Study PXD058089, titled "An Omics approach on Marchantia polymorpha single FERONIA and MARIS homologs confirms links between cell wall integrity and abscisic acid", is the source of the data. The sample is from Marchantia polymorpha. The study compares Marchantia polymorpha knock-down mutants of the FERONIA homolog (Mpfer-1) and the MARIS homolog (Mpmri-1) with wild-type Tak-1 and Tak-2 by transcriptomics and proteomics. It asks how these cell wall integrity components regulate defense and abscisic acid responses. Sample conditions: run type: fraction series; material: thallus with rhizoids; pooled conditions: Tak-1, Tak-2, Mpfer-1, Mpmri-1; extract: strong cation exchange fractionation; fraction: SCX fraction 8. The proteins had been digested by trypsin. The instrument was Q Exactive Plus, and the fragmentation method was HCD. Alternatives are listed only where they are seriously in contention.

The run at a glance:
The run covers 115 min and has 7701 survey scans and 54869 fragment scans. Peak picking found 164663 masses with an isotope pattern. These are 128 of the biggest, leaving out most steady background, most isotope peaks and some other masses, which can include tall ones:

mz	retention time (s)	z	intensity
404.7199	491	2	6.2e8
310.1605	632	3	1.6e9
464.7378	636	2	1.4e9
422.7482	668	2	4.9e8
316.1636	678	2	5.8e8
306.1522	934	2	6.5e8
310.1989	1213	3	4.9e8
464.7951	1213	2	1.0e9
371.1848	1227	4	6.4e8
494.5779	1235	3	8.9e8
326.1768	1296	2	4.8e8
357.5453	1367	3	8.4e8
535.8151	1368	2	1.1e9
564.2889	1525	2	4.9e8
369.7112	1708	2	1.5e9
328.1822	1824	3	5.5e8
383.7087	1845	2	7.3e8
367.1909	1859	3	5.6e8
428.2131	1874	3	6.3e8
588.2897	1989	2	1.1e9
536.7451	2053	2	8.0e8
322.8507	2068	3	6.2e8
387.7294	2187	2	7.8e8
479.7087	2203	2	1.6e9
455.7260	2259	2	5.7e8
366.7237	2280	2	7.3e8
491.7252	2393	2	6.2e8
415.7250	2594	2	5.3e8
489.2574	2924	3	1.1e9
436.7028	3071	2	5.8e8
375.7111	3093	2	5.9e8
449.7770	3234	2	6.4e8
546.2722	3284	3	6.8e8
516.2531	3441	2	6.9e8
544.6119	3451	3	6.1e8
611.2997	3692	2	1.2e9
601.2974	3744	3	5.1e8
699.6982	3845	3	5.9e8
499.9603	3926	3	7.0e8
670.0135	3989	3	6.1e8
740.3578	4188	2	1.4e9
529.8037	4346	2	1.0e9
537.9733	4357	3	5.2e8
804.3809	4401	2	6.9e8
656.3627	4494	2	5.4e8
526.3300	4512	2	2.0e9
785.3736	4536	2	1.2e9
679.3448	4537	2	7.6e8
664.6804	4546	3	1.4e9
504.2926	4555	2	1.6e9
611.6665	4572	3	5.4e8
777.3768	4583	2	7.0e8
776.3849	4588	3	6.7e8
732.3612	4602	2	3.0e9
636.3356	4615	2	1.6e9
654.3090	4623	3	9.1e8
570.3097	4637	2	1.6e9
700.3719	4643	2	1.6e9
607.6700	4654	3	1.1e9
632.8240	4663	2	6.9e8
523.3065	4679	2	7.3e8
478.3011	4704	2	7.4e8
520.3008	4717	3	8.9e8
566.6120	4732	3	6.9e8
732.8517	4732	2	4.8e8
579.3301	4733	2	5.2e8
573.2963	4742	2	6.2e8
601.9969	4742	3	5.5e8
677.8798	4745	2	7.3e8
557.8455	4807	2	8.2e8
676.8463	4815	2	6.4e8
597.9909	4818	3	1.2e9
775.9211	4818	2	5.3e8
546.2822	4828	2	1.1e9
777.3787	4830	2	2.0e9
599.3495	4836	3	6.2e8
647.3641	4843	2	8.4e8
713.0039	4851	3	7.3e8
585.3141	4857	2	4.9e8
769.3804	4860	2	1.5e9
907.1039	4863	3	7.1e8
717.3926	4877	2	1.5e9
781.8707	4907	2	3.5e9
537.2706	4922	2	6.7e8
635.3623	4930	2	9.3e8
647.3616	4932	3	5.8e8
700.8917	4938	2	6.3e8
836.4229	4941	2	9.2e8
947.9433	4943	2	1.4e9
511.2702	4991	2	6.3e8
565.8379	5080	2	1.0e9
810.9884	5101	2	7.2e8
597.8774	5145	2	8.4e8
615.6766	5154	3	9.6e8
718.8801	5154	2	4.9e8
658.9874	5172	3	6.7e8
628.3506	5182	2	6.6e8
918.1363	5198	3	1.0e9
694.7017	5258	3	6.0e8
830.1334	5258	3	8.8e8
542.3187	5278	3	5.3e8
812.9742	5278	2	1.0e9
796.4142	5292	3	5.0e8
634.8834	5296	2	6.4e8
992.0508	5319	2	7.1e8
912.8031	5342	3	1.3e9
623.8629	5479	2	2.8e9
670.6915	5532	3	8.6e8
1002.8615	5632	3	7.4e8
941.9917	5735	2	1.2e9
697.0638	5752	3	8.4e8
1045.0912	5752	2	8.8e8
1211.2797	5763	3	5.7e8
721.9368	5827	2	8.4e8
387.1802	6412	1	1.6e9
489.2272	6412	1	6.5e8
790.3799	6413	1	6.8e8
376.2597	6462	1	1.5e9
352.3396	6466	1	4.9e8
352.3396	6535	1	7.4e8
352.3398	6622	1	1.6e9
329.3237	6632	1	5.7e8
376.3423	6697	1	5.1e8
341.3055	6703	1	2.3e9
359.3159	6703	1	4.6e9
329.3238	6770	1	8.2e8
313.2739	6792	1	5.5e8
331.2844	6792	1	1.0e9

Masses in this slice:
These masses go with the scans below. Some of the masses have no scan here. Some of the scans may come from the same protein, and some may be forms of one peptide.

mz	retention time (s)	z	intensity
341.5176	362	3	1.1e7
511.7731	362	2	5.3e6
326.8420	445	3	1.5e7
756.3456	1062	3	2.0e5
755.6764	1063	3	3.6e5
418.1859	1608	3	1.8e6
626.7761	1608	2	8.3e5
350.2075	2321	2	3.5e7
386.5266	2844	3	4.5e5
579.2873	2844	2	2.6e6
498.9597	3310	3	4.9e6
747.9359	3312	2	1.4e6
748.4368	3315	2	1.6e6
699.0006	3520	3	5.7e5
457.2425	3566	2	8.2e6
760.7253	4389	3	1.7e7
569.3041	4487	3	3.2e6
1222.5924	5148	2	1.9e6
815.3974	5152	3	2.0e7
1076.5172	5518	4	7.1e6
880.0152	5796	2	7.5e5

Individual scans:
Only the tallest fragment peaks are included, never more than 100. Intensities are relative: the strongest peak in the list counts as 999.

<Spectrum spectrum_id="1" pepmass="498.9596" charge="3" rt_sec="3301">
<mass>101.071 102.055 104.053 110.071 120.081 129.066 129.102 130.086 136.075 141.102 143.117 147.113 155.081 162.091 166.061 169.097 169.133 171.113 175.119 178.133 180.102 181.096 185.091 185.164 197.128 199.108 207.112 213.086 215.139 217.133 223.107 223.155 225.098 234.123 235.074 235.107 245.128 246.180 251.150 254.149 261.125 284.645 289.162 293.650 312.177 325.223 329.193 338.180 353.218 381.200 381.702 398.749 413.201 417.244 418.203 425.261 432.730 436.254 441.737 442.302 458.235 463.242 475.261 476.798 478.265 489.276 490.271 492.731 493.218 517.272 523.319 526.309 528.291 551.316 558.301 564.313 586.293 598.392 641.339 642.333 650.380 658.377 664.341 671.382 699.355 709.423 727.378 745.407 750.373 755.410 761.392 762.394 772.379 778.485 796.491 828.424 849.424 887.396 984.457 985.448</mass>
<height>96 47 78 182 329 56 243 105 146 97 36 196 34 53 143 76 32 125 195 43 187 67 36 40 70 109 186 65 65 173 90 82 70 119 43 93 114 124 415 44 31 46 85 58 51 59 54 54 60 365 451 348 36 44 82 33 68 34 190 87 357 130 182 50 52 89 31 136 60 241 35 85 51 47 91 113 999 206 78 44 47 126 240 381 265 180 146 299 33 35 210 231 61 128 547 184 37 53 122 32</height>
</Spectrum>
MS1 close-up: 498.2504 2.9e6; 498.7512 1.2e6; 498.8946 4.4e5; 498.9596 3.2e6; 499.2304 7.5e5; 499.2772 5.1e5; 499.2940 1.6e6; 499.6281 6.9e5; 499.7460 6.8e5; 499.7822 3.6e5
Fragment assignments: [(147.113, "y1 +K"), (246.180, "y2 +V"), (442.302, "y4 +PV"), (598.392, "y6 +VG"), (796.491, "y8 +PT"), (398.749, "y8²⁺"), (329.193, "b3 +RAT"), (458.235, "b4 +E"), (586.293, "b5 +Q"), (293.650, "b5²⁺"), (129.102, "y1-H2O"), (130.086, "y1-NH3"), (778.485, "y8-H2O"), (284.645, "b5-H2O²⁺"), (558.301, "a5"), (254.149, "internal VGP"), (353.218, "internal VGPV"), (551.316, "internal PTVGPV"), (101.071, "immonium Q"), (102.055, "immonium E")]
Match: RATEQLPTVGPVVK
Match probability: 99%
Protein: EF-hand domain-containing protein (AXG93_3415s1070, A0A176WEJ5)

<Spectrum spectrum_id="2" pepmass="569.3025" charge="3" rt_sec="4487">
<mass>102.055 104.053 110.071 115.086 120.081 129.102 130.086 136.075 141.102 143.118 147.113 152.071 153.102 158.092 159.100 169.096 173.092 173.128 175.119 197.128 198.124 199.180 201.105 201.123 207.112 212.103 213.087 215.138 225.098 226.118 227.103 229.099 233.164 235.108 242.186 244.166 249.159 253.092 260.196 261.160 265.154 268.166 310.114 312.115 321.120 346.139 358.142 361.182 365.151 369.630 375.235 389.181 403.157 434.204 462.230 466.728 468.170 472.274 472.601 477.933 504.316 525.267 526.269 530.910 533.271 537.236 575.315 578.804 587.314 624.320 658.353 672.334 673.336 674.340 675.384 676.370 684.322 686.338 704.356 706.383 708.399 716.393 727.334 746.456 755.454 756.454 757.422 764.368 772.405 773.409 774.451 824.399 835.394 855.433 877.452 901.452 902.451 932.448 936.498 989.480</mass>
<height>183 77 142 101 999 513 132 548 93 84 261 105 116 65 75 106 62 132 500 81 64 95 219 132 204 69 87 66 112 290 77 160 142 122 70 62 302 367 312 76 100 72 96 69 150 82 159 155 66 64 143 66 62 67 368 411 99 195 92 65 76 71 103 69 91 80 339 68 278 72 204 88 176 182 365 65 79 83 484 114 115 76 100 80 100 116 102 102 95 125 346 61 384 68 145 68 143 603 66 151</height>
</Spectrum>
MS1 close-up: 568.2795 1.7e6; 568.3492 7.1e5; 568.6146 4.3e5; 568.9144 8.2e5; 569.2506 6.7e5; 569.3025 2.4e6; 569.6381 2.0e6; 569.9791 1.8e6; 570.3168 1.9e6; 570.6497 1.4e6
Fragment assignments: [(175.119, "y1 +R"), (361.182, "y3 +AD"), (462.230, "y4 +T"), (575.315, "y5 +L"), (704.356, "y6 +E"), (835.394, "y7 +M"), (932.448, "y8 +P"), (466.728, "y8²⁺"), (242.186, "b2 +KI"), (504.316, "b4 +YV"), (675.384, "b6 +GN"), (774.451, "b7 +V"), (158.092, "y1-NH3"), (686.338, "y6-H2O"), (658.353, "b6-NH3"), (757.422, "b7-NH3"), (746.456, "a7"), (358.142, "internal PME"), (434.204, "internal YVGN"), (102.055, "immonium E"), (104.053, "immonium M"), (136.075, "immonium Y")]
Match: KIYVGNVPMELTADR
Match probability: 99%
Protein: RRM domain-containing protein (AXG93_17s1010, A0A176VI22)

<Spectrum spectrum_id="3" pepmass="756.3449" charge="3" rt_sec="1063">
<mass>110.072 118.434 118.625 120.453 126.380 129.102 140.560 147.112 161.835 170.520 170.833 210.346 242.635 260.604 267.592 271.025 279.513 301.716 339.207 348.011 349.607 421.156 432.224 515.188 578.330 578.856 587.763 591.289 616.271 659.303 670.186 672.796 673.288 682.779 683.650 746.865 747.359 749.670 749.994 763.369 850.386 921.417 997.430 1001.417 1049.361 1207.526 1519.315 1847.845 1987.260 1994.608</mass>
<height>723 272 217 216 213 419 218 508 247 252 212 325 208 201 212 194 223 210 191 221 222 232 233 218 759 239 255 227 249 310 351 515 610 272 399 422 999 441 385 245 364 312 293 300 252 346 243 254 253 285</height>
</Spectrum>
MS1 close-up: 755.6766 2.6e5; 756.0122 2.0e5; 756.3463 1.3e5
Fragment assignments: [(147.112, "y1 +K"), (850.386, "y9"), (921.417, "y10 +A"), (683.650, "y20³⁺"), (1207.526, "b11"), (672.796, "b12²⁺ +H"), (129.102, "y1-H2O"), (1001.417, "b20-H2O²⁺"), (749.670, "precursor-H2O³⁺"), (749.994, "precursor-NH3³⁺"), (110.072, "immonium H")]
Match: SEHRPAAVDEDHASGSGDNSVK at M+2
Match probability: 60%
Protein: WASH1 WAHD domain-containing protein (AXG93_1474s1280, A0A176WCH1), if the peptide is right

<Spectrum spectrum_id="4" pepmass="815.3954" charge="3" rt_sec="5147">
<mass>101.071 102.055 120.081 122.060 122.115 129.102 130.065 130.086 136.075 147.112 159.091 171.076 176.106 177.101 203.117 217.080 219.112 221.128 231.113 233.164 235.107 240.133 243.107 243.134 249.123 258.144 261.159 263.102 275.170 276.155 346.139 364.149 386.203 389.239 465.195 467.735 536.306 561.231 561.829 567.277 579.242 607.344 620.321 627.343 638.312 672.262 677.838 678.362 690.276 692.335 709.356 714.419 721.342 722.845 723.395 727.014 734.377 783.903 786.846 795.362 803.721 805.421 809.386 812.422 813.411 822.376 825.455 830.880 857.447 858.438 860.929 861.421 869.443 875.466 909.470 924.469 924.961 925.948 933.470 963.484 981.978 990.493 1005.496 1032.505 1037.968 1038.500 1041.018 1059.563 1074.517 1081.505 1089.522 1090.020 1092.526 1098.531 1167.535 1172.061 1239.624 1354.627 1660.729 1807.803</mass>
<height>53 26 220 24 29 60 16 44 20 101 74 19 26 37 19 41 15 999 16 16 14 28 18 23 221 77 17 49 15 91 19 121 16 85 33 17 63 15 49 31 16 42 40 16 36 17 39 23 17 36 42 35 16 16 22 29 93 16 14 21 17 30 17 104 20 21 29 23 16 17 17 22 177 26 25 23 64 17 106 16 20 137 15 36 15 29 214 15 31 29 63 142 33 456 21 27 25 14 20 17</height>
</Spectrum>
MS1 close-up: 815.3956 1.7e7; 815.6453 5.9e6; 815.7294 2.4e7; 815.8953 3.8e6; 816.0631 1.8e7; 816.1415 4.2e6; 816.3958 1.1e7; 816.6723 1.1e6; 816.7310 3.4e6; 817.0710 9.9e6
Fragment assignments: [(147.112, "y1 +K"), (276.155, "y2 +E"), (389.239, "y3 +L"), (536.306, "y4 +F"), (607.344, "y5 +A"), (825.455, "y7 +FA"), (1239.624, "y10 +REE"), (620.321, "y10²⁺"), (677.838, "y11²⁺ +D"), (734.377, "y12²⁺ +L"), (783.903, "y13²⁺ +V"), (812.422, "y14²⁺ +G"), (869.443, "y15²⁺ +N"), (933.470, "y16²⁺ +Q"), (990.493, "y17²⁺ +N"), (1041.018, "y18²⁺ +T"), (1098.531, "y19²⁺ +D"), (1172.061, "y20²⁺ +F"), (249.123, "b2 +TF"), (364.149, "b3 +D"), (465.195, "b4 +T"), (579.242, "b5 +N"), (129.102, "y1-H2O"), (130.086, "y1-NH3"), (258.144, "y2-H2O"), (860.929, "y15-NH3²⁺"), (924.469, "y16-H2O²⁺"), (924.961, "y16-NH3²⁺"), (981.978, "y17-NH3²⁺"), (1032.505, "y18-NH3²⁺"), (1089.522, "y19-H2O²⁺"), (1090.020, "y19-NH3²⁺"), (231.113, "b2-H2O"), (346.139, "b3-H2O"), (561.231, "b5-H2O"), (690.276, "b6-NH3"), (221.128, "a2"), (809.386, "precursor-H2O³⁺"), (217.080, "internal DT"), (219.112, "internal FA"), (233.164, "internal FL-CO"), (235.107, "internal FD-CO"), (243.107, "internal NQ"), (243.134, "internal LE"), (261.159, "internal FL"), (263.102, "internal FD"), (101.071, "immonium Q"), (102.055, "immonium E"), (120.081, "immonium F")]
Match: TFDTNQNGVLDREEFAAFLEK
Match probability: 99%
Protein: EF-hand domain-containing protein (AXG93_3415s1070, A0A176WEJ5)
Further peaks fit a co-eluting peptide: HLTDGPALEASWEESLAAYEQK/3 at m/z 815.72, with y2 275.170, y4 567.277, y5 638.312, b7 692.335, b8 805.421, y8 909.470, b10 1005.496, b11 1092.526

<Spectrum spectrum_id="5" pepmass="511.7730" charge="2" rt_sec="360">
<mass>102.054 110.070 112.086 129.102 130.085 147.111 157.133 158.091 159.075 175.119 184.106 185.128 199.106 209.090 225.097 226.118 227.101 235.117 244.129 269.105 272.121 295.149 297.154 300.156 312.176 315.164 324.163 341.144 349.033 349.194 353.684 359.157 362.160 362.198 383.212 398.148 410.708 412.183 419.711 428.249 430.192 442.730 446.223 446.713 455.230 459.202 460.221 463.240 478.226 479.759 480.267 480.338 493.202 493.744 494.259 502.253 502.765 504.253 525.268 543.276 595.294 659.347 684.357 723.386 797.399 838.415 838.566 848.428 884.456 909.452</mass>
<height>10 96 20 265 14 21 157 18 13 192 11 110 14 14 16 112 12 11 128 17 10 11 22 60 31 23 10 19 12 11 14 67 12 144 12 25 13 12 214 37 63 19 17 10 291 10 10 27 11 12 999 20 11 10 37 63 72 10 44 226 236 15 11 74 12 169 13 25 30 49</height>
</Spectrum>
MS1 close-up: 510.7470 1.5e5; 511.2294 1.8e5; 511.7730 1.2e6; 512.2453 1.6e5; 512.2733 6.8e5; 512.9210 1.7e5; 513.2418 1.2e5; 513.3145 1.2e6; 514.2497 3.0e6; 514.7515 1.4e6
Fragment assignments: [(175.119, "y1 +R"), (312.176, "y2 +H"), (383.212, "y3 +A"), (480.267, "y4 +P"), (595.294, "y5 +D"), (723.386, "y6 +K"), (362.198, "y6²⁺"), (838.415, "y7 +D"), (419.711, "y7²⁺"), (909.452, "y8 +A"), (455.230, "y8²⁺"), (185.128, "b2 +LA"), (300.156, "b3 +D"), (428.249, "b4 +K"), (543.276, "b5 +D"), (848.428, "b8 +PAH"), (158.091, "y1-NH3"), (295.149, "y2-NH3"), (463.240, "y4-NH3"), (353.684, "y6-NH3²⁺"), (410.708, "y7-H2O²⁺"), (446.223, "y8-H2O²⁺"), (446.713, "y8-NH3²⁺"), (525.268, "b5-H2O"), (157.133, "a2"), (502.765, "precursor-H2O²⁺"), (244.129, "internal DK"), (315.164, "internal ADK"), (359.157, "internal DKD"), (430.192, "internal ADKD"), (110.070, "immonium H"), (112.086, "immonium R-NH3")]
Match: LADKDPAHR
Match probability: 99%
Protein: RRM domain-containing protein (AXG93_17s1010, A0A176VI22)

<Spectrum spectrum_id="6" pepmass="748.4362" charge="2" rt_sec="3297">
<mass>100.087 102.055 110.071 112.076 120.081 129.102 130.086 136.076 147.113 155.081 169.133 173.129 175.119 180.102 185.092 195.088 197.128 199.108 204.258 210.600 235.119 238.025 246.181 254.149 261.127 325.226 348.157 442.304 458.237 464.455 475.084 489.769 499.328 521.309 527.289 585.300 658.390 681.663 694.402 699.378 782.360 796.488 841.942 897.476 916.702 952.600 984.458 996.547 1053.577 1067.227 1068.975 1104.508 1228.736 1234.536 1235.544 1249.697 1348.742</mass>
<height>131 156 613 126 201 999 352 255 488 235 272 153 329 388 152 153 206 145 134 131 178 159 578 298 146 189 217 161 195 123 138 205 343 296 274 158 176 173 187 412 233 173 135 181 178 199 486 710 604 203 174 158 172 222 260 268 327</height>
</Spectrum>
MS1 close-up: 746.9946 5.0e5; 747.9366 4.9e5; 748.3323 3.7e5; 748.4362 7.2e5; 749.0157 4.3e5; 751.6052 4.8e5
Fragment assignments: [(147.113, "y1 +K"), (246.181, "y2 +V"), (442.304, "y4 +PV"), (499.328, "y5 +G"), (796.488, "y8 +PTV"), (458.237, "b4"), (699.378, "b6 +QL"), (897.476, "b8 +PT"), (996.547, "b9 +V"), (1053.577, "b10 +G"), (527.289, "b10²⁺"), (1249.697, "b12 +PV"), (1348.742, "b13 +V"), (129.102, "y1-H2O"), (130.086, "y1-NH3"), (489.769, "b9-H2O²⁺"), (254.149, "internal VGP"), (102.055, "immonium E")]
Match: RATEQLPTVGPVVK at M+1
Match probability: 99%
Protein: EF-hand domain-containing protein (AXG93_3415s1070, A0A176WEJ5)

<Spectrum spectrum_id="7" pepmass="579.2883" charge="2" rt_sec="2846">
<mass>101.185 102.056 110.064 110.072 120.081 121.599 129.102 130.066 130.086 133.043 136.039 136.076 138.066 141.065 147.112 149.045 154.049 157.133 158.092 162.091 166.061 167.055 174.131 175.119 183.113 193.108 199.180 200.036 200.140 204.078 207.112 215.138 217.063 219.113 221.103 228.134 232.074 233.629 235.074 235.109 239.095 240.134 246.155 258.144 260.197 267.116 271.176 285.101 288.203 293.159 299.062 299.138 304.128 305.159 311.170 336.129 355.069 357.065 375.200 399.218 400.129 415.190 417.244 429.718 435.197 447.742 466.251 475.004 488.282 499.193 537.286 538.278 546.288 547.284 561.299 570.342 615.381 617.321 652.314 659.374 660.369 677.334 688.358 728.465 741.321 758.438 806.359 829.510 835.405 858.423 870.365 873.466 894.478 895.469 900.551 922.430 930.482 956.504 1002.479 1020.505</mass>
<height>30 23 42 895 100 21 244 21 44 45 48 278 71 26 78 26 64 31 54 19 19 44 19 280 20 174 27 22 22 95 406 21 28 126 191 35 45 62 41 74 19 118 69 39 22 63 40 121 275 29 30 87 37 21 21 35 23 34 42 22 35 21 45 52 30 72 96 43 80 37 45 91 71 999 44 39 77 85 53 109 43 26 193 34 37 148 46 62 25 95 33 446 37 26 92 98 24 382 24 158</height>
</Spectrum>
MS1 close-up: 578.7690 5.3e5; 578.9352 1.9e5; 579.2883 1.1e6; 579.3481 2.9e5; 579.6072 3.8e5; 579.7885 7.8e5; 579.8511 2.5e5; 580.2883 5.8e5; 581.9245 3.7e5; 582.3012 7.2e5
Fragment assignments: [(175.119, "y1 +R"), (288.203, "y2 +I"), (417.244, "y3 +E"), (546.288, "y4 +E"), (659.374, "y5 +L"), (758.438, "y6 +V"), (873.466, "y7 +D"), (1020.505, "y8 +M[Oxidation]"), (285.101, "b2 +HM[Oxidation]"), (400.129, "b3 +D"), (499.193, "b4 +V"), (741.321, "b6 +LE"), (870.365, "b7 +E"), (158.092, "y1-NH3"), (271.176, "y2-NH3"), (956.504, "y8-CH4SO"), (1002.479, "y8-H2O"), (221.103, "b2-CH4SO"), (336.129, "b3-CH4SO"), (435.197, "b4-CH4SO"), (547.284, "precursor-CH4SO²⁺"), (102.056, "immonium E"), (110.072, "immonium H")]
Match: HM[Oxidation]DVLEEIR
Match probability: 90%
Protein: RRM domain-containing protein (AXG93_17s1010, A0A176VI22)
Further peaks fit a co-eluting peptide: SFSM[Oxidation]AELEAR/2 at m/z 578.77, with b2 235.109, y2 246.155, y3 375.200, y4 488.282, y5 617.321, y6 688.358, y8 922.430

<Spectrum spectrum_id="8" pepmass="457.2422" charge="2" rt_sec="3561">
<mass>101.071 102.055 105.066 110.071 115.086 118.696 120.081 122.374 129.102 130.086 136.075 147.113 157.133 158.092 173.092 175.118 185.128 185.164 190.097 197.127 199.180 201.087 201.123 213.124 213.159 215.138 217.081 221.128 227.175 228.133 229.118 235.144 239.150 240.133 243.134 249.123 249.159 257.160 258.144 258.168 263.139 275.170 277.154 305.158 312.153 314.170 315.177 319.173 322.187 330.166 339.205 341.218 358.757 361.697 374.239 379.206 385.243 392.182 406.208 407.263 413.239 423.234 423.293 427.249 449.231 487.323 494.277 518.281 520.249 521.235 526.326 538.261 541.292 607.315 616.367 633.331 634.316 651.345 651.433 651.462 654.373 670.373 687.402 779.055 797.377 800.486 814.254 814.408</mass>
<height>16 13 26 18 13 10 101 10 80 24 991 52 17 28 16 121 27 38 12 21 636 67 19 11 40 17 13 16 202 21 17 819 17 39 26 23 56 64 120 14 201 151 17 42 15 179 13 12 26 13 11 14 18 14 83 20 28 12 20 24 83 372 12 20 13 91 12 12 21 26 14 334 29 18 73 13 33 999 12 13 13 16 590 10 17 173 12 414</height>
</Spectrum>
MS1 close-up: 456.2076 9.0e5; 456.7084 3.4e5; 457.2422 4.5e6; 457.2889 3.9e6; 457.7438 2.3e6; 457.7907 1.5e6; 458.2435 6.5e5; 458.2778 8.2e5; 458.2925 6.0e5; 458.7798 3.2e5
Fragment assignments: [(175.118, "y1 +R"), (322.187, "y2 +F"), (423.234, "y3 +T"), (538.261, "y4 +D"), (651.345, "y5 +L"), (814.408, "y6 +Y"), (263.139, "b2 +VY"), (158.092, "y1-NH3"), (305.158, "y2-NH3"), (406.208, "y3-NH3"), (520.249, "y4-H2O"), (521.235, "y4-NH3"), (633.331, "y5-H2O"), (634.316, "y5-NH3"), (797.377, "y6-NH3"), (235.144, "a2"), (201.123, "internal LD-CO"), (217.081, "internal DT"), (221.128, "internal TF-CO"), (229.118, "internal LD"), (249.123, "internal TF"), (249.159, "internal YL-CO"), (277.154, "internal YL"), (312.153, "internal LDT-H2O"), (330.166, "internal LDT"), (392.182, "internal YLD"), (120.081, "immonium F"), (136.075, "immonium Y")]
Match: VYLDTFR
Match probability: 99%
Protein: Fe2OG dioxygenase domain-containing protein (Mp_3g11110, A0AAF6AZK9)
Further peaks fit a co-eluting peptide: LLAELVQK/2 at m/z 457.29, with y1 147.113, b2 227.175, y2 275.170, y3 374.239, y4 487.323, y5 616.367, y6 687.402, y7 800.486

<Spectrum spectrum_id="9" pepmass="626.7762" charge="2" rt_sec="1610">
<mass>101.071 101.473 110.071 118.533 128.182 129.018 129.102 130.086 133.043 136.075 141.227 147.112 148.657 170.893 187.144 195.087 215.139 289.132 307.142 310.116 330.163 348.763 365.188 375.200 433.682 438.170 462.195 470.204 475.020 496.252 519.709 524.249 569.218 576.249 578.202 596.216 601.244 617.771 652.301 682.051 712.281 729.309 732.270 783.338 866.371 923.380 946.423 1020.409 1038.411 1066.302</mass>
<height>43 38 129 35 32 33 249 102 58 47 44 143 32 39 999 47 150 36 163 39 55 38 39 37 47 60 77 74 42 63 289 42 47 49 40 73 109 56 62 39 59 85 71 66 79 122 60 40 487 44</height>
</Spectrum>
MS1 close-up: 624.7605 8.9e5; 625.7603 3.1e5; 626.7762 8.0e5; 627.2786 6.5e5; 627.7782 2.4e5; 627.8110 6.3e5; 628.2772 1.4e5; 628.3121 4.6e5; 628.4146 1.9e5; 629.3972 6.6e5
Fragment assignments: [(147.112, "y1 +K"), (307.142, "y2 +C[Carbamidomethyl]"), (470.204, "y3 +Y"), (601.244, "y4 +M"), (729.309, "y5 +Q"), (866.371, "y6 +H"), (433.682, "y6²⁺"), (923.380, "y7 +G"), (462.195, "y7²⁺"), (1038.411, "y8 +D"), (519.709, "y8²⁺"), (576.249, "y9²⁺ +I"), (215.139, "b2 +TI"), (330.163, "b3 +D"), (524.249, "b5 +GH"), (652.301, "b6 +Q"), (783.338, "b7 +M"), (946.423, "b8 +Y"), (129.102, "y1-H2O"), (130.086, "y1-NH3"), (289.132, "y2-H2O"), (712.281, "y5-NH3"), (1020.409, "y8-H2O"), (187.144, "a2"), (496.252, "a5"), (617.771, "precursor-H2O²⁺"), (195.087, "internal GH"), (310.116, "internal DGH"), (438.170, "internal DGHQ"), (101.071, "immonium Q"), (110.071, "immonium H"), (133.043, "immonium C(cam)"), (136.075, "immonium Y")]
Match: TIDGHQMYC[Carbamidomethyl]K
Match probability: 99%
Protein: RRM domain-containing protein (AXG93_17s1010, A0A176VI22)

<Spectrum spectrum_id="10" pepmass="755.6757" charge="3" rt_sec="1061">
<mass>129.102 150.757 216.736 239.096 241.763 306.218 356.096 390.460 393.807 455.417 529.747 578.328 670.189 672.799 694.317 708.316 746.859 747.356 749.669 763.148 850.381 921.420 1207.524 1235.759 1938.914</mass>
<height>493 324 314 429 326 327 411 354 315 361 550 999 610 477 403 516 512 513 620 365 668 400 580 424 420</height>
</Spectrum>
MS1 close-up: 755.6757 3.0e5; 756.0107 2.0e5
Fragment assignments: [(850.381, "y9"), (921.420, "y10 +A"), (529.747, "y11²⁺ +H"), (1207.524, "b11"), (672.799, "b12²⁺ +H"), (708.316, "b13²⁺ +A"), (129.102, "y1-H2O"), (749.669, "precursor-H2O³⁺")]
Match: SEHRPAAVDEDHASGSGDNSVK
Match probability: 60%
Protein: WASH1 WAHD domain-containing protein (AXG93_1474s1280, A0A176WCH1), if the peptide is right

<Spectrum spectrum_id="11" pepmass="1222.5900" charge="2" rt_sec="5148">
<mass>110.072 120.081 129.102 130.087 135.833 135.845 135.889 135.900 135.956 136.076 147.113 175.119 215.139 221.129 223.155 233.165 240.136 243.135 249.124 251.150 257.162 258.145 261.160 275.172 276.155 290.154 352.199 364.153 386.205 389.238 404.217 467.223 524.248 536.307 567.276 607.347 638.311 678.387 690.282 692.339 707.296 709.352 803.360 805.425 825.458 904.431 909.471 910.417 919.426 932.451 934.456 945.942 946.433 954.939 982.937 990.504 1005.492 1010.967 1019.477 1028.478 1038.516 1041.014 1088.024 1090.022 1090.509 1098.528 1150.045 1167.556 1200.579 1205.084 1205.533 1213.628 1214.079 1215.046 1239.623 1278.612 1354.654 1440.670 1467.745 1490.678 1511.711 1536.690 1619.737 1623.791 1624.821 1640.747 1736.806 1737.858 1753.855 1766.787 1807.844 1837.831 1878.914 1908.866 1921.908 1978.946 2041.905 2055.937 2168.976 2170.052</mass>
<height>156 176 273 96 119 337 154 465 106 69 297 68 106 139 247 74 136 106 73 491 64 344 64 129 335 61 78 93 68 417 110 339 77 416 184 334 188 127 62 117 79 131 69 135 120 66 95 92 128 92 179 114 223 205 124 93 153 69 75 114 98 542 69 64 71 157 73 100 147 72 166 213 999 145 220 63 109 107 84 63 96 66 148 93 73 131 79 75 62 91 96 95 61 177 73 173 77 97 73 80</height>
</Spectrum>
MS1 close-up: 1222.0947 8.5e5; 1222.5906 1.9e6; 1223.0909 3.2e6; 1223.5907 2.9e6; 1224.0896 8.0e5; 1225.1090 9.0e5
Same neutral mass as scan 4, at another charge and at about the same time. The peaks in common include that scan's y3, y4, y5, y7, y10, y17²⁺, y18²⁺ and y19²⁺.
Fragment assignments: [(147.113, "y1 +K"), (276.155, "y2 +E"), (389.238, "y3 +L"), (536.307, "y4 +F"), (607.347, "y5 +A"), (678.387, "y6 +A"), (825.458, "y7 +F"), (1239.623, "y10 +REE"), (1354.654, "y11 +D"), (1467.745, "y12 +L"), (1737.858, "y15 +NGV"), (990.504, "y17²⁺ +NQ"), (1041.014, "y18²⁺ +T"), (1098.528, "y19²⁺ +D"), (249.124, "b2 +TF"), (364.153, "b3 +D"), (707.296, "b6 +TNQ"), (1090.509, "b10"), (1205.533, "b11 +D"), (1490.678, "b13 +RE"), (1619.737, "b14 +E"), (1766.787, "b15 +F"), (1837.831, "b16 +A"), (919.426, "b16²⁺"), (1908.866, "b17 +A"), (954.939, "b17²⁺"), (2055.937, "b18 +F"), (1028.478, "b18²⁺"), (129.102, "y1-H2O"), (130.087, "y1-NH3"), (258.145, "y2-H2O"), (1090.022, "y19-NH3²⁺"), (690.282, "b6-NH3"), (910.417, "b16-H2O²⁺"), (945.942, "b17-H2O²⁺"), (946.433, "b17-NH3²⁺"), (1019.477, "b18-H2O²⁺"), (221.129, "a2"), (1214.079, "precursor-NH3²⁺"), (215.139, "internal LE-CO"), (233.165, "internal FL-CO"), (243.135, "internal LE"), (261.160, "internal FL"), (120.081, "immonium F")]
Match: TFDTNQNGVLDREEFAAFLEK
Match probability: 99%
Protein: EF-hand domain-containing protein (AXG93_3415s1070, A0A176WEJ5)

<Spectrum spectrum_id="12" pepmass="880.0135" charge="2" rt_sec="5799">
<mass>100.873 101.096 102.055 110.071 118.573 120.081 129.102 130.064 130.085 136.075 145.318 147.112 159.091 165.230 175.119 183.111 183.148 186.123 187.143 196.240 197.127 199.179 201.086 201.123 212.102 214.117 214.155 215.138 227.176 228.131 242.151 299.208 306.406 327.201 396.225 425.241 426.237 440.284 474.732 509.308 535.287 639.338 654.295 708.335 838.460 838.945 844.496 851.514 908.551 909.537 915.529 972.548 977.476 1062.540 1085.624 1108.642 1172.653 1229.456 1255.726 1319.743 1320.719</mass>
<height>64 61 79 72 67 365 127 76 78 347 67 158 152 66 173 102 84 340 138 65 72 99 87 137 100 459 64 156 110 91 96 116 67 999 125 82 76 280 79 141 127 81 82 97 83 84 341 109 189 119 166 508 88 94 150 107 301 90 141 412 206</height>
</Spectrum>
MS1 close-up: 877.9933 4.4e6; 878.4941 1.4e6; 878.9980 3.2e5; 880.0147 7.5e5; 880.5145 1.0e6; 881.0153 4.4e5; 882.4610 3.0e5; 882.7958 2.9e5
Fragment assignments: [(147.112, "y1 +K"), (535.287, "y5"), (972.548, "y10"), (1085.624, "y11 +I"), (1172.653, "y12 +S"), (1319.743, "y13 +F"), (214.117, "b2 +NV"), (327.201, "b3 +L"), (440.284, "b4 +I"), (844.496, "b8"), (915.529, "b9 +A"), (129.102, "y1-H2O"), (130.085, "y1-NH3"), (201.123, "y2-NH3"), (908.551, "y10-CH4SO"), (1255.726, "y13-CH4SO"), (186.123, "a2"), (299.208, "a3"), (197.127, "internal PV"), (199.179, "internal LI-CO"), (227.176, "internal LI"), (242.151, "internal IGA"), (120.081, "immonium F")]
Match: NVLIFSIGAPVLAM[Oxidation]VAK
Match probability: 99%
Protein: EF-hand domain-containing protein (AXG93_3415s1070, A0A176WEJ5)

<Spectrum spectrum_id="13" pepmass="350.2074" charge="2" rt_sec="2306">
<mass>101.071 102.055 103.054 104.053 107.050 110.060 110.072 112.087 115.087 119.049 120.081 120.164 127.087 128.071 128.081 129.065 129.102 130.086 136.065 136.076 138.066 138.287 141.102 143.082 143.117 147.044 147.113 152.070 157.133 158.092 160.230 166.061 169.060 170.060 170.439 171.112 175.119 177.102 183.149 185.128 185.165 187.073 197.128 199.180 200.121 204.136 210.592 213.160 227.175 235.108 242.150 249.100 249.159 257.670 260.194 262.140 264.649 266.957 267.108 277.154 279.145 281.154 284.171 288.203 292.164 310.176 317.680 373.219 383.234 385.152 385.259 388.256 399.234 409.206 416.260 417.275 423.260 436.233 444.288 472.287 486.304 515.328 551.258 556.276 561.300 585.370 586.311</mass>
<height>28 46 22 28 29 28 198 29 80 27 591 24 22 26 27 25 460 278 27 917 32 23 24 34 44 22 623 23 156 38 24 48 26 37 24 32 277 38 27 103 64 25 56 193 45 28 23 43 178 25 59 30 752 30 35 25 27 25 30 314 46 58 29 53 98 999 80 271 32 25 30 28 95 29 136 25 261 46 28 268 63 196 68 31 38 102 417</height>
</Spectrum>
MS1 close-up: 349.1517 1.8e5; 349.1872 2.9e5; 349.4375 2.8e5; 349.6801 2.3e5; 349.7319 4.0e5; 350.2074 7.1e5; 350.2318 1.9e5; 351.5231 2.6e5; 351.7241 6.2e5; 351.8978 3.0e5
Fragment assignments: no assignments
Match: not identified

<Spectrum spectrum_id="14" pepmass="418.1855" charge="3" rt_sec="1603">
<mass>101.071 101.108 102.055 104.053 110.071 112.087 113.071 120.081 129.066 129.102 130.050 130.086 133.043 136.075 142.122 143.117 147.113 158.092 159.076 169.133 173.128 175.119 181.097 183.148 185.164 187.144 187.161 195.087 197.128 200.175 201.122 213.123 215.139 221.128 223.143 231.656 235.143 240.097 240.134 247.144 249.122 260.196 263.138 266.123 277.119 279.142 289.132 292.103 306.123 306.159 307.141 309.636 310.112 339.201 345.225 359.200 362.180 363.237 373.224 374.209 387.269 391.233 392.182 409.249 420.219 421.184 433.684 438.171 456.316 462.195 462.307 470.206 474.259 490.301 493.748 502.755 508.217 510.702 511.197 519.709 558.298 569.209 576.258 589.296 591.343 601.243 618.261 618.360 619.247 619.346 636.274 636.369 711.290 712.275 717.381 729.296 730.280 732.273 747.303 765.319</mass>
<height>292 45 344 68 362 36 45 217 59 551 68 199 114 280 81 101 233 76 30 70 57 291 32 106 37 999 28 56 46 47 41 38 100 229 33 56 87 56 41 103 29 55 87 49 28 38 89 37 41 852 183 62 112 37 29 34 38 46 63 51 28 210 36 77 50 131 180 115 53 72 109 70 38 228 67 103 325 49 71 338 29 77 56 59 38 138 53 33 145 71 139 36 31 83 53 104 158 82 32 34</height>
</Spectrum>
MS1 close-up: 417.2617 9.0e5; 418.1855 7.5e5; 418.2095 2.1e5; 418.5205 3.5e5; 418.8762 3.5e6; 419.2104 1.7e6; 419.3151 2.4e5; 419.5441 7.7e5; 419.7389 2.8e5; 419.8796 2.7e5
Same neutral mass as scan 9, in a different charge state and at about the same time. The peaks in common include that scan's y1, y2, y3, y4, y5, y6²⁺, y7²⁺ and y8²⁺.
Fragment assignments: [(147.113, "y1 +K"), (307.141, "y2 +C[Carbamidomethyl]"), (470.206, "y3 +Y"), (601.243, "y4 +M"), (729.296, "y5 +Q"), (433.684, "y6²⁺ +H"), (462.195, "y7²⁺ +G"), (519.709, "y8²⁺ +D"), (215.139, "b2 +TI"), (129.102, "y1-H2O"), (130.086, "y1-NH3"), (289.132, "y2-H2O"), (712.275, "y5-NH3"), (510.702, "y8-H2O²⁺"), (511.197, "y8-NH3²⁺"), (197.128, "b2-H2O"), (187.144, "a2"), (310.112, "internal DGH"), (438.171, "internal DGHQ"), (101.071, "immonium Q"), (101.108, "immonium K"), (104.053, "immonium M"), (110.071, "immonium H"), (133.043, "immonium C(cam)"), (136.075, "immonium Y")]
Match: TIDGHQMYC[Carbamidomethyl]K
Match probability: 99%
Protein: RRM domain-containing protein (AXG93_17s1010, A0A176VI22)
Further peaks fit a co-eluting peptide: KVYVEQSDMR/3 at m/z 418.88, with y1 175.119, y2 306.159, b3 391.233, y3 421.184, b4 490.301, y4 508.217, b5 619.346, y5 636.274, y6 765.319

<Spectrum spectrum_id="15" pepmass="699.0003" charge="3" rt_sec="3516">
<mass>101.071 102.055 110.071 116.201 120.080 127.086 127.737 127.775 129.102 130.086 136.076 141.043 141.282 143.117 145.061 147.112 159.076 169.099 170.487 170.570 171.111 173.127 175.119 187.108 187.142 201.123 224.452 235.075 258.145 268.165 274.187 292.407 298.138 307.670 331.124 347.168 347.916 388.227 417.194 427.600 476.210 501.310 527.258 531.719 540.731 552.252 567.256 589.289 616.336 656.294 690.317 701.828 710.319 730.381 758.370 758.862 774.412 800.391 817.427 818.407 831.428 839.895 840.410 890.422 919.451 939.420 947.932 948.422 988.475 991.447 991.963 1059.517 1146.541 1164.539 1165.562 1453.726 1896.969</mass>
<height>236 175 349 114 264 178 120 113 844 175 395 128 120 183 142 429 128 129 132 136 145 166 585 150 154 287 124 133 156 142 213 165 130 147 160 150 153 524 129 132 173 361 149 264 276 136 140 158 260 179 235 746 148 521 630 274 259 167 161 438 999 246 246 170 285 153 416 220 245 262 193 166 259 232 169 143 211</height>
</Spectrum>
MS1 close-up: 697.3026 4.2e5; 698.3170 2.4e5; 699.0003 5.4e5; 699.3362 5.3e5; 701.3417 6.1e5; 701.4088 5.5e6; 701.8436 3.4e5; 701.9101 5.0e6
Fragment assignments: [(175.119, "y1 +R"), (307.670, "y5²⁺"), (701.828, "y14²⁺"), (758.370, "y15²⁺ +I"), (839.895, "y16²⁺ +Y"), (890.422, "y17²⁺ +T"), (947.932, "y18²⁺ +D"), (991.447, "y19²⁺ +S"), (201.123, "b2 +LS"), (417.194, "b4 +DT"), (939.420, "y18-NH3²⁺"), (298.138, "b3-H2O"), (173.127, "a2"), (102.055, "immonium E"), (136.076, "immonium Y")]
Match: LSDTYINSGGMVAGDGERPR
Match probability: 90%
Protein: F-box domain-containing protein (AXG93_3846s1140, A0A176VM09)

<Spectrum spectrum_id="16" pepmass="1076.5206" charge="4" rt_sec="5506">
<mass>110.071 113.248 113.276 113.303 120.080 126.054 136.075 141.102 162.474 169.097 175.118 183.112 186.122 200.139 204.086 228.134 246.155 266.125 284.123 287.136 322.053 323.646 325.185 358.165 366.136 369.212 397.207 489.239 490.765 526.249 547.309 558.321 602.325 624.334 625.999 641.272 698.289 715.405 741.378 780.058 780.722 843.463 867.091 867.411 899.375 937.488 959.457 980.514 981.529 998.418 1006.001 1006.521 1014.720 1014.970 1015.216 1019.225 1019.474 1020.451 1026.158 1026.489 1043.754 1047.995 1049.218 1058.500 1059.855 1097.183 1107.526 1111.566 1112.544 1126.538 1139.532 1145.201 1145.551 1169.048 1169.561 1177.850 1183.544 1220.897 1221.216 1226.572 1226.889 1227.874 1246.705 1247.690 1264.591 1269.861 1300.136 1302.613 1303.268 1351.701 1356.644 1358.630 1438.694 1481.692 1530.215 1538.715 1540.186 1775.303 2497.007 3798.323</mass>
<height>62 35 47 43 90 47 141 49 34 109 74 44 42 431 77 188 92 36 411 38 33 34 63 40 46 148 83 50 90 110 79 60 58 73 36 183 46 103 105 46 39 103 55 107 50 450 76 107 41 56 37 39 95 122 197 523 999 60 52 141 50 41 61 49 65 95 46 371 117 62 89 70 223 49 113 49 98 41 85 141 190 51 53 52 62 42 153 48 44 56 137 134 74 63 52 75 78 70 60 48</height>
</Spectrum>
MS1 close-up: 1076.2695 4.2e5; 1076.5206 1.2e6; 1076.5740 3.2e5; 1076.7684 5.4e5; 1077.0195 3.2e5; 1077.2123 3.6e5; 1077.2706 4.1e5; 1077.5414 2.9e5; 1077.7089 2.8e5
Fragment assignments: [(175.118, "y1 +R"), (246.155, "y2 +A"), (489.239, "y4 +NE"), (602.325, "y5 +I"), (715.405, "y6 +L"), (843.463, "y7 +Q"), (980.514, "y8 +H"), (490.765, "y8²⁺"), (547.309, "y9²⁺ +I"), (1351.701, "y11 +EE"), (937.488, "y16²⁺"), (1006.001, "y17²⁺ +H"), (1111.566, "y19²⁺ +PN"), (741.378, "y19³⁺"), (1226.572, "y21²⁺ +DD"), (1300.136, "y22²⁺ +F"), (867.091, "y22³⁺"), (1356.644, "y23²⁺ +I"), (1481.692, "y25²⁺ +SY"), (1538.715, "y26²⁺ +N"), (1026.158, "y26³⁺"), (1097.183, "y28³⁺ +NV"), (1145.201, "y30³⁺ +GS"), (1183.544, "y31³⁺ +D"), (1302.613, "y34³⁺ +DIE"), (1358.630, "y36³⁺ +PA"), (1019.225, "y36⁴⁺"), (228.134, "b2 +NL"), (325.185, "b3 +P"), (624.334, "b6 +ADI"), (1540.186, "b28²⁺"), (358.165, "y3-NH3"), (1530.215, "y26-NH3²⁺"), (200.139, "a2"), (284.123, "internal PAD"), (397.207, "internal LPAD"), (526.249, "internal PADIE"), (641.272, "internal PADIED"), (110.071, "immonium H"), (120.080, "immonium F"), (136.075, "immonium Y"), (1019.474, "y36⁴⁺ isotope"), (1026.489, "y26³⁺ isotope")]
Match: NLPADIEDGSNVNSYIFDDPNHPPQSIEEIHQLINEAR at M+2
Match probability: 95%
Protein: non-specific serine/threonine protein kinase (Mp_4g11110, A0AAF6B8P6)

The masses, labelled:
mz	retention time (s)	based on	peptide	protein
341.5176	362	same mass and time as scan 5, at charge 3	LADKDPAHR	RRM domain-containing protein (A0A176VI22)
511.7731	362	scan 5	LADKDPAHR	RRM domain-containing protein (A0A176VI22)
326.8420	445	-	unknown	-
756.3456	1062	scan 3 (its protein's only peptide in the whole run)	SEHRPAAVDEDHASGSGDNSVK at M+2 (uncertain)	WASH1 WAHD domain-containing protein (A0A176WCH1), if the peptide is right (rests on one peptide)
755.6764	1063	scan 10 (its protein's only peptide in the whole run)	SEHRPAAVDEDHASGSGDNSVK (uncertain)	WASH1 WAHD domain-containing protein (A0A176WCH1), if the peptide is right (rests on one peptide)
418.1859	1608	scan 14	TIDGHQMYC[Carbamidomethyl]K	RRM domain-containing protein (A0A176VI22)
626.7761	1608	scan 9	TIDGHQMYC[Carbamidomethyl]K	RRM domain-containing protein (A0A176VI22)
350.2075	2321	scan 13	unknown	-
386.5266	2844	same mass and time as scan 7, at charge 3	HM[Oxidation]DVLEEIR	RRM domain-containing protein (A0A176VI22)
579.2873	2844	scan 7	HM[Oxidation]DVLEEIR	RRM domain-containing protein (A0A176VI22)
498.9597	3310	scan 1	RATEQLPTVGPVVK	EF-hand domain-containing protein (A0A176WEJ5)
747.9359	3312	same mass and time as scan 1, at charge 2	RATEQLPTVGPVVK	EF-hand domain-containing protein (A0A176WEJ5)
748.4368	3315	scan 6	RATEQLPTVGPVVK at M+1	EF-hand domain-containing protein (A0A176WEJ5)
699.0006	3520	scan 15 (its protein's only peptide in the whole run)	LSDTYINSGGMVAGDGERPR	F-box domain-containing protein (A0A176VM09) (rests on one peptide)
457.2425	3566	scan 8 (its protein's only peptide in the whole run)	VYLDTFR	Fe2OG dioxygenase domain-containing protein (A0AAF6AZK9) (rests on one peptide)
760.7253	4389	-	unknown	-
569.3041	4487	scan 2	KIYVGNVPMELTADR	RRM domain-containing protein (A0A176VI22)
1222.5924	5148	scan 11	TFDTNQNGVLDREEFAAFLEK	EF-hand domain-containing protein (A0A176WEJ5)
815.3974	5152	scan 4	TFDTNQNGVLDREEFAAFLEK	EF-hand domain-containing protein (A0A176WEJ5)
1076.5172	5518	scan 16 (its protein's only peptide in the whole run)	NLPADIEDGSNVNSYIFDDPNHPPQSIEEIHQLINEAR at M+2	non-specific serine/threonine protein kinase (A0AAF6B8P6) (rests on one peptide)
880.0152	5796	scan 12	NVLIFSIGAPVLAM[Oxidation]VAK	EF-hand domain-containing protein (A0A176WEJ5)

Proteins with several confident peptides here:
- Scans 1, 4, 6, 11 and 12: 3 peptides of EF-hand domain-containing protein (AXG93_3415s1070, A0A176WEJ5). These scans cover residues 221-241 and 253-283 of its 308 residues.
- Scans 2, 5, 7, 9 and 14: 4 peptides of RRM domain-containing protein (AXG93_17s1010, A0A176VI22). These scans cover residues 186-194, 196-204, 296-310 and 359-368 of its 620 residues.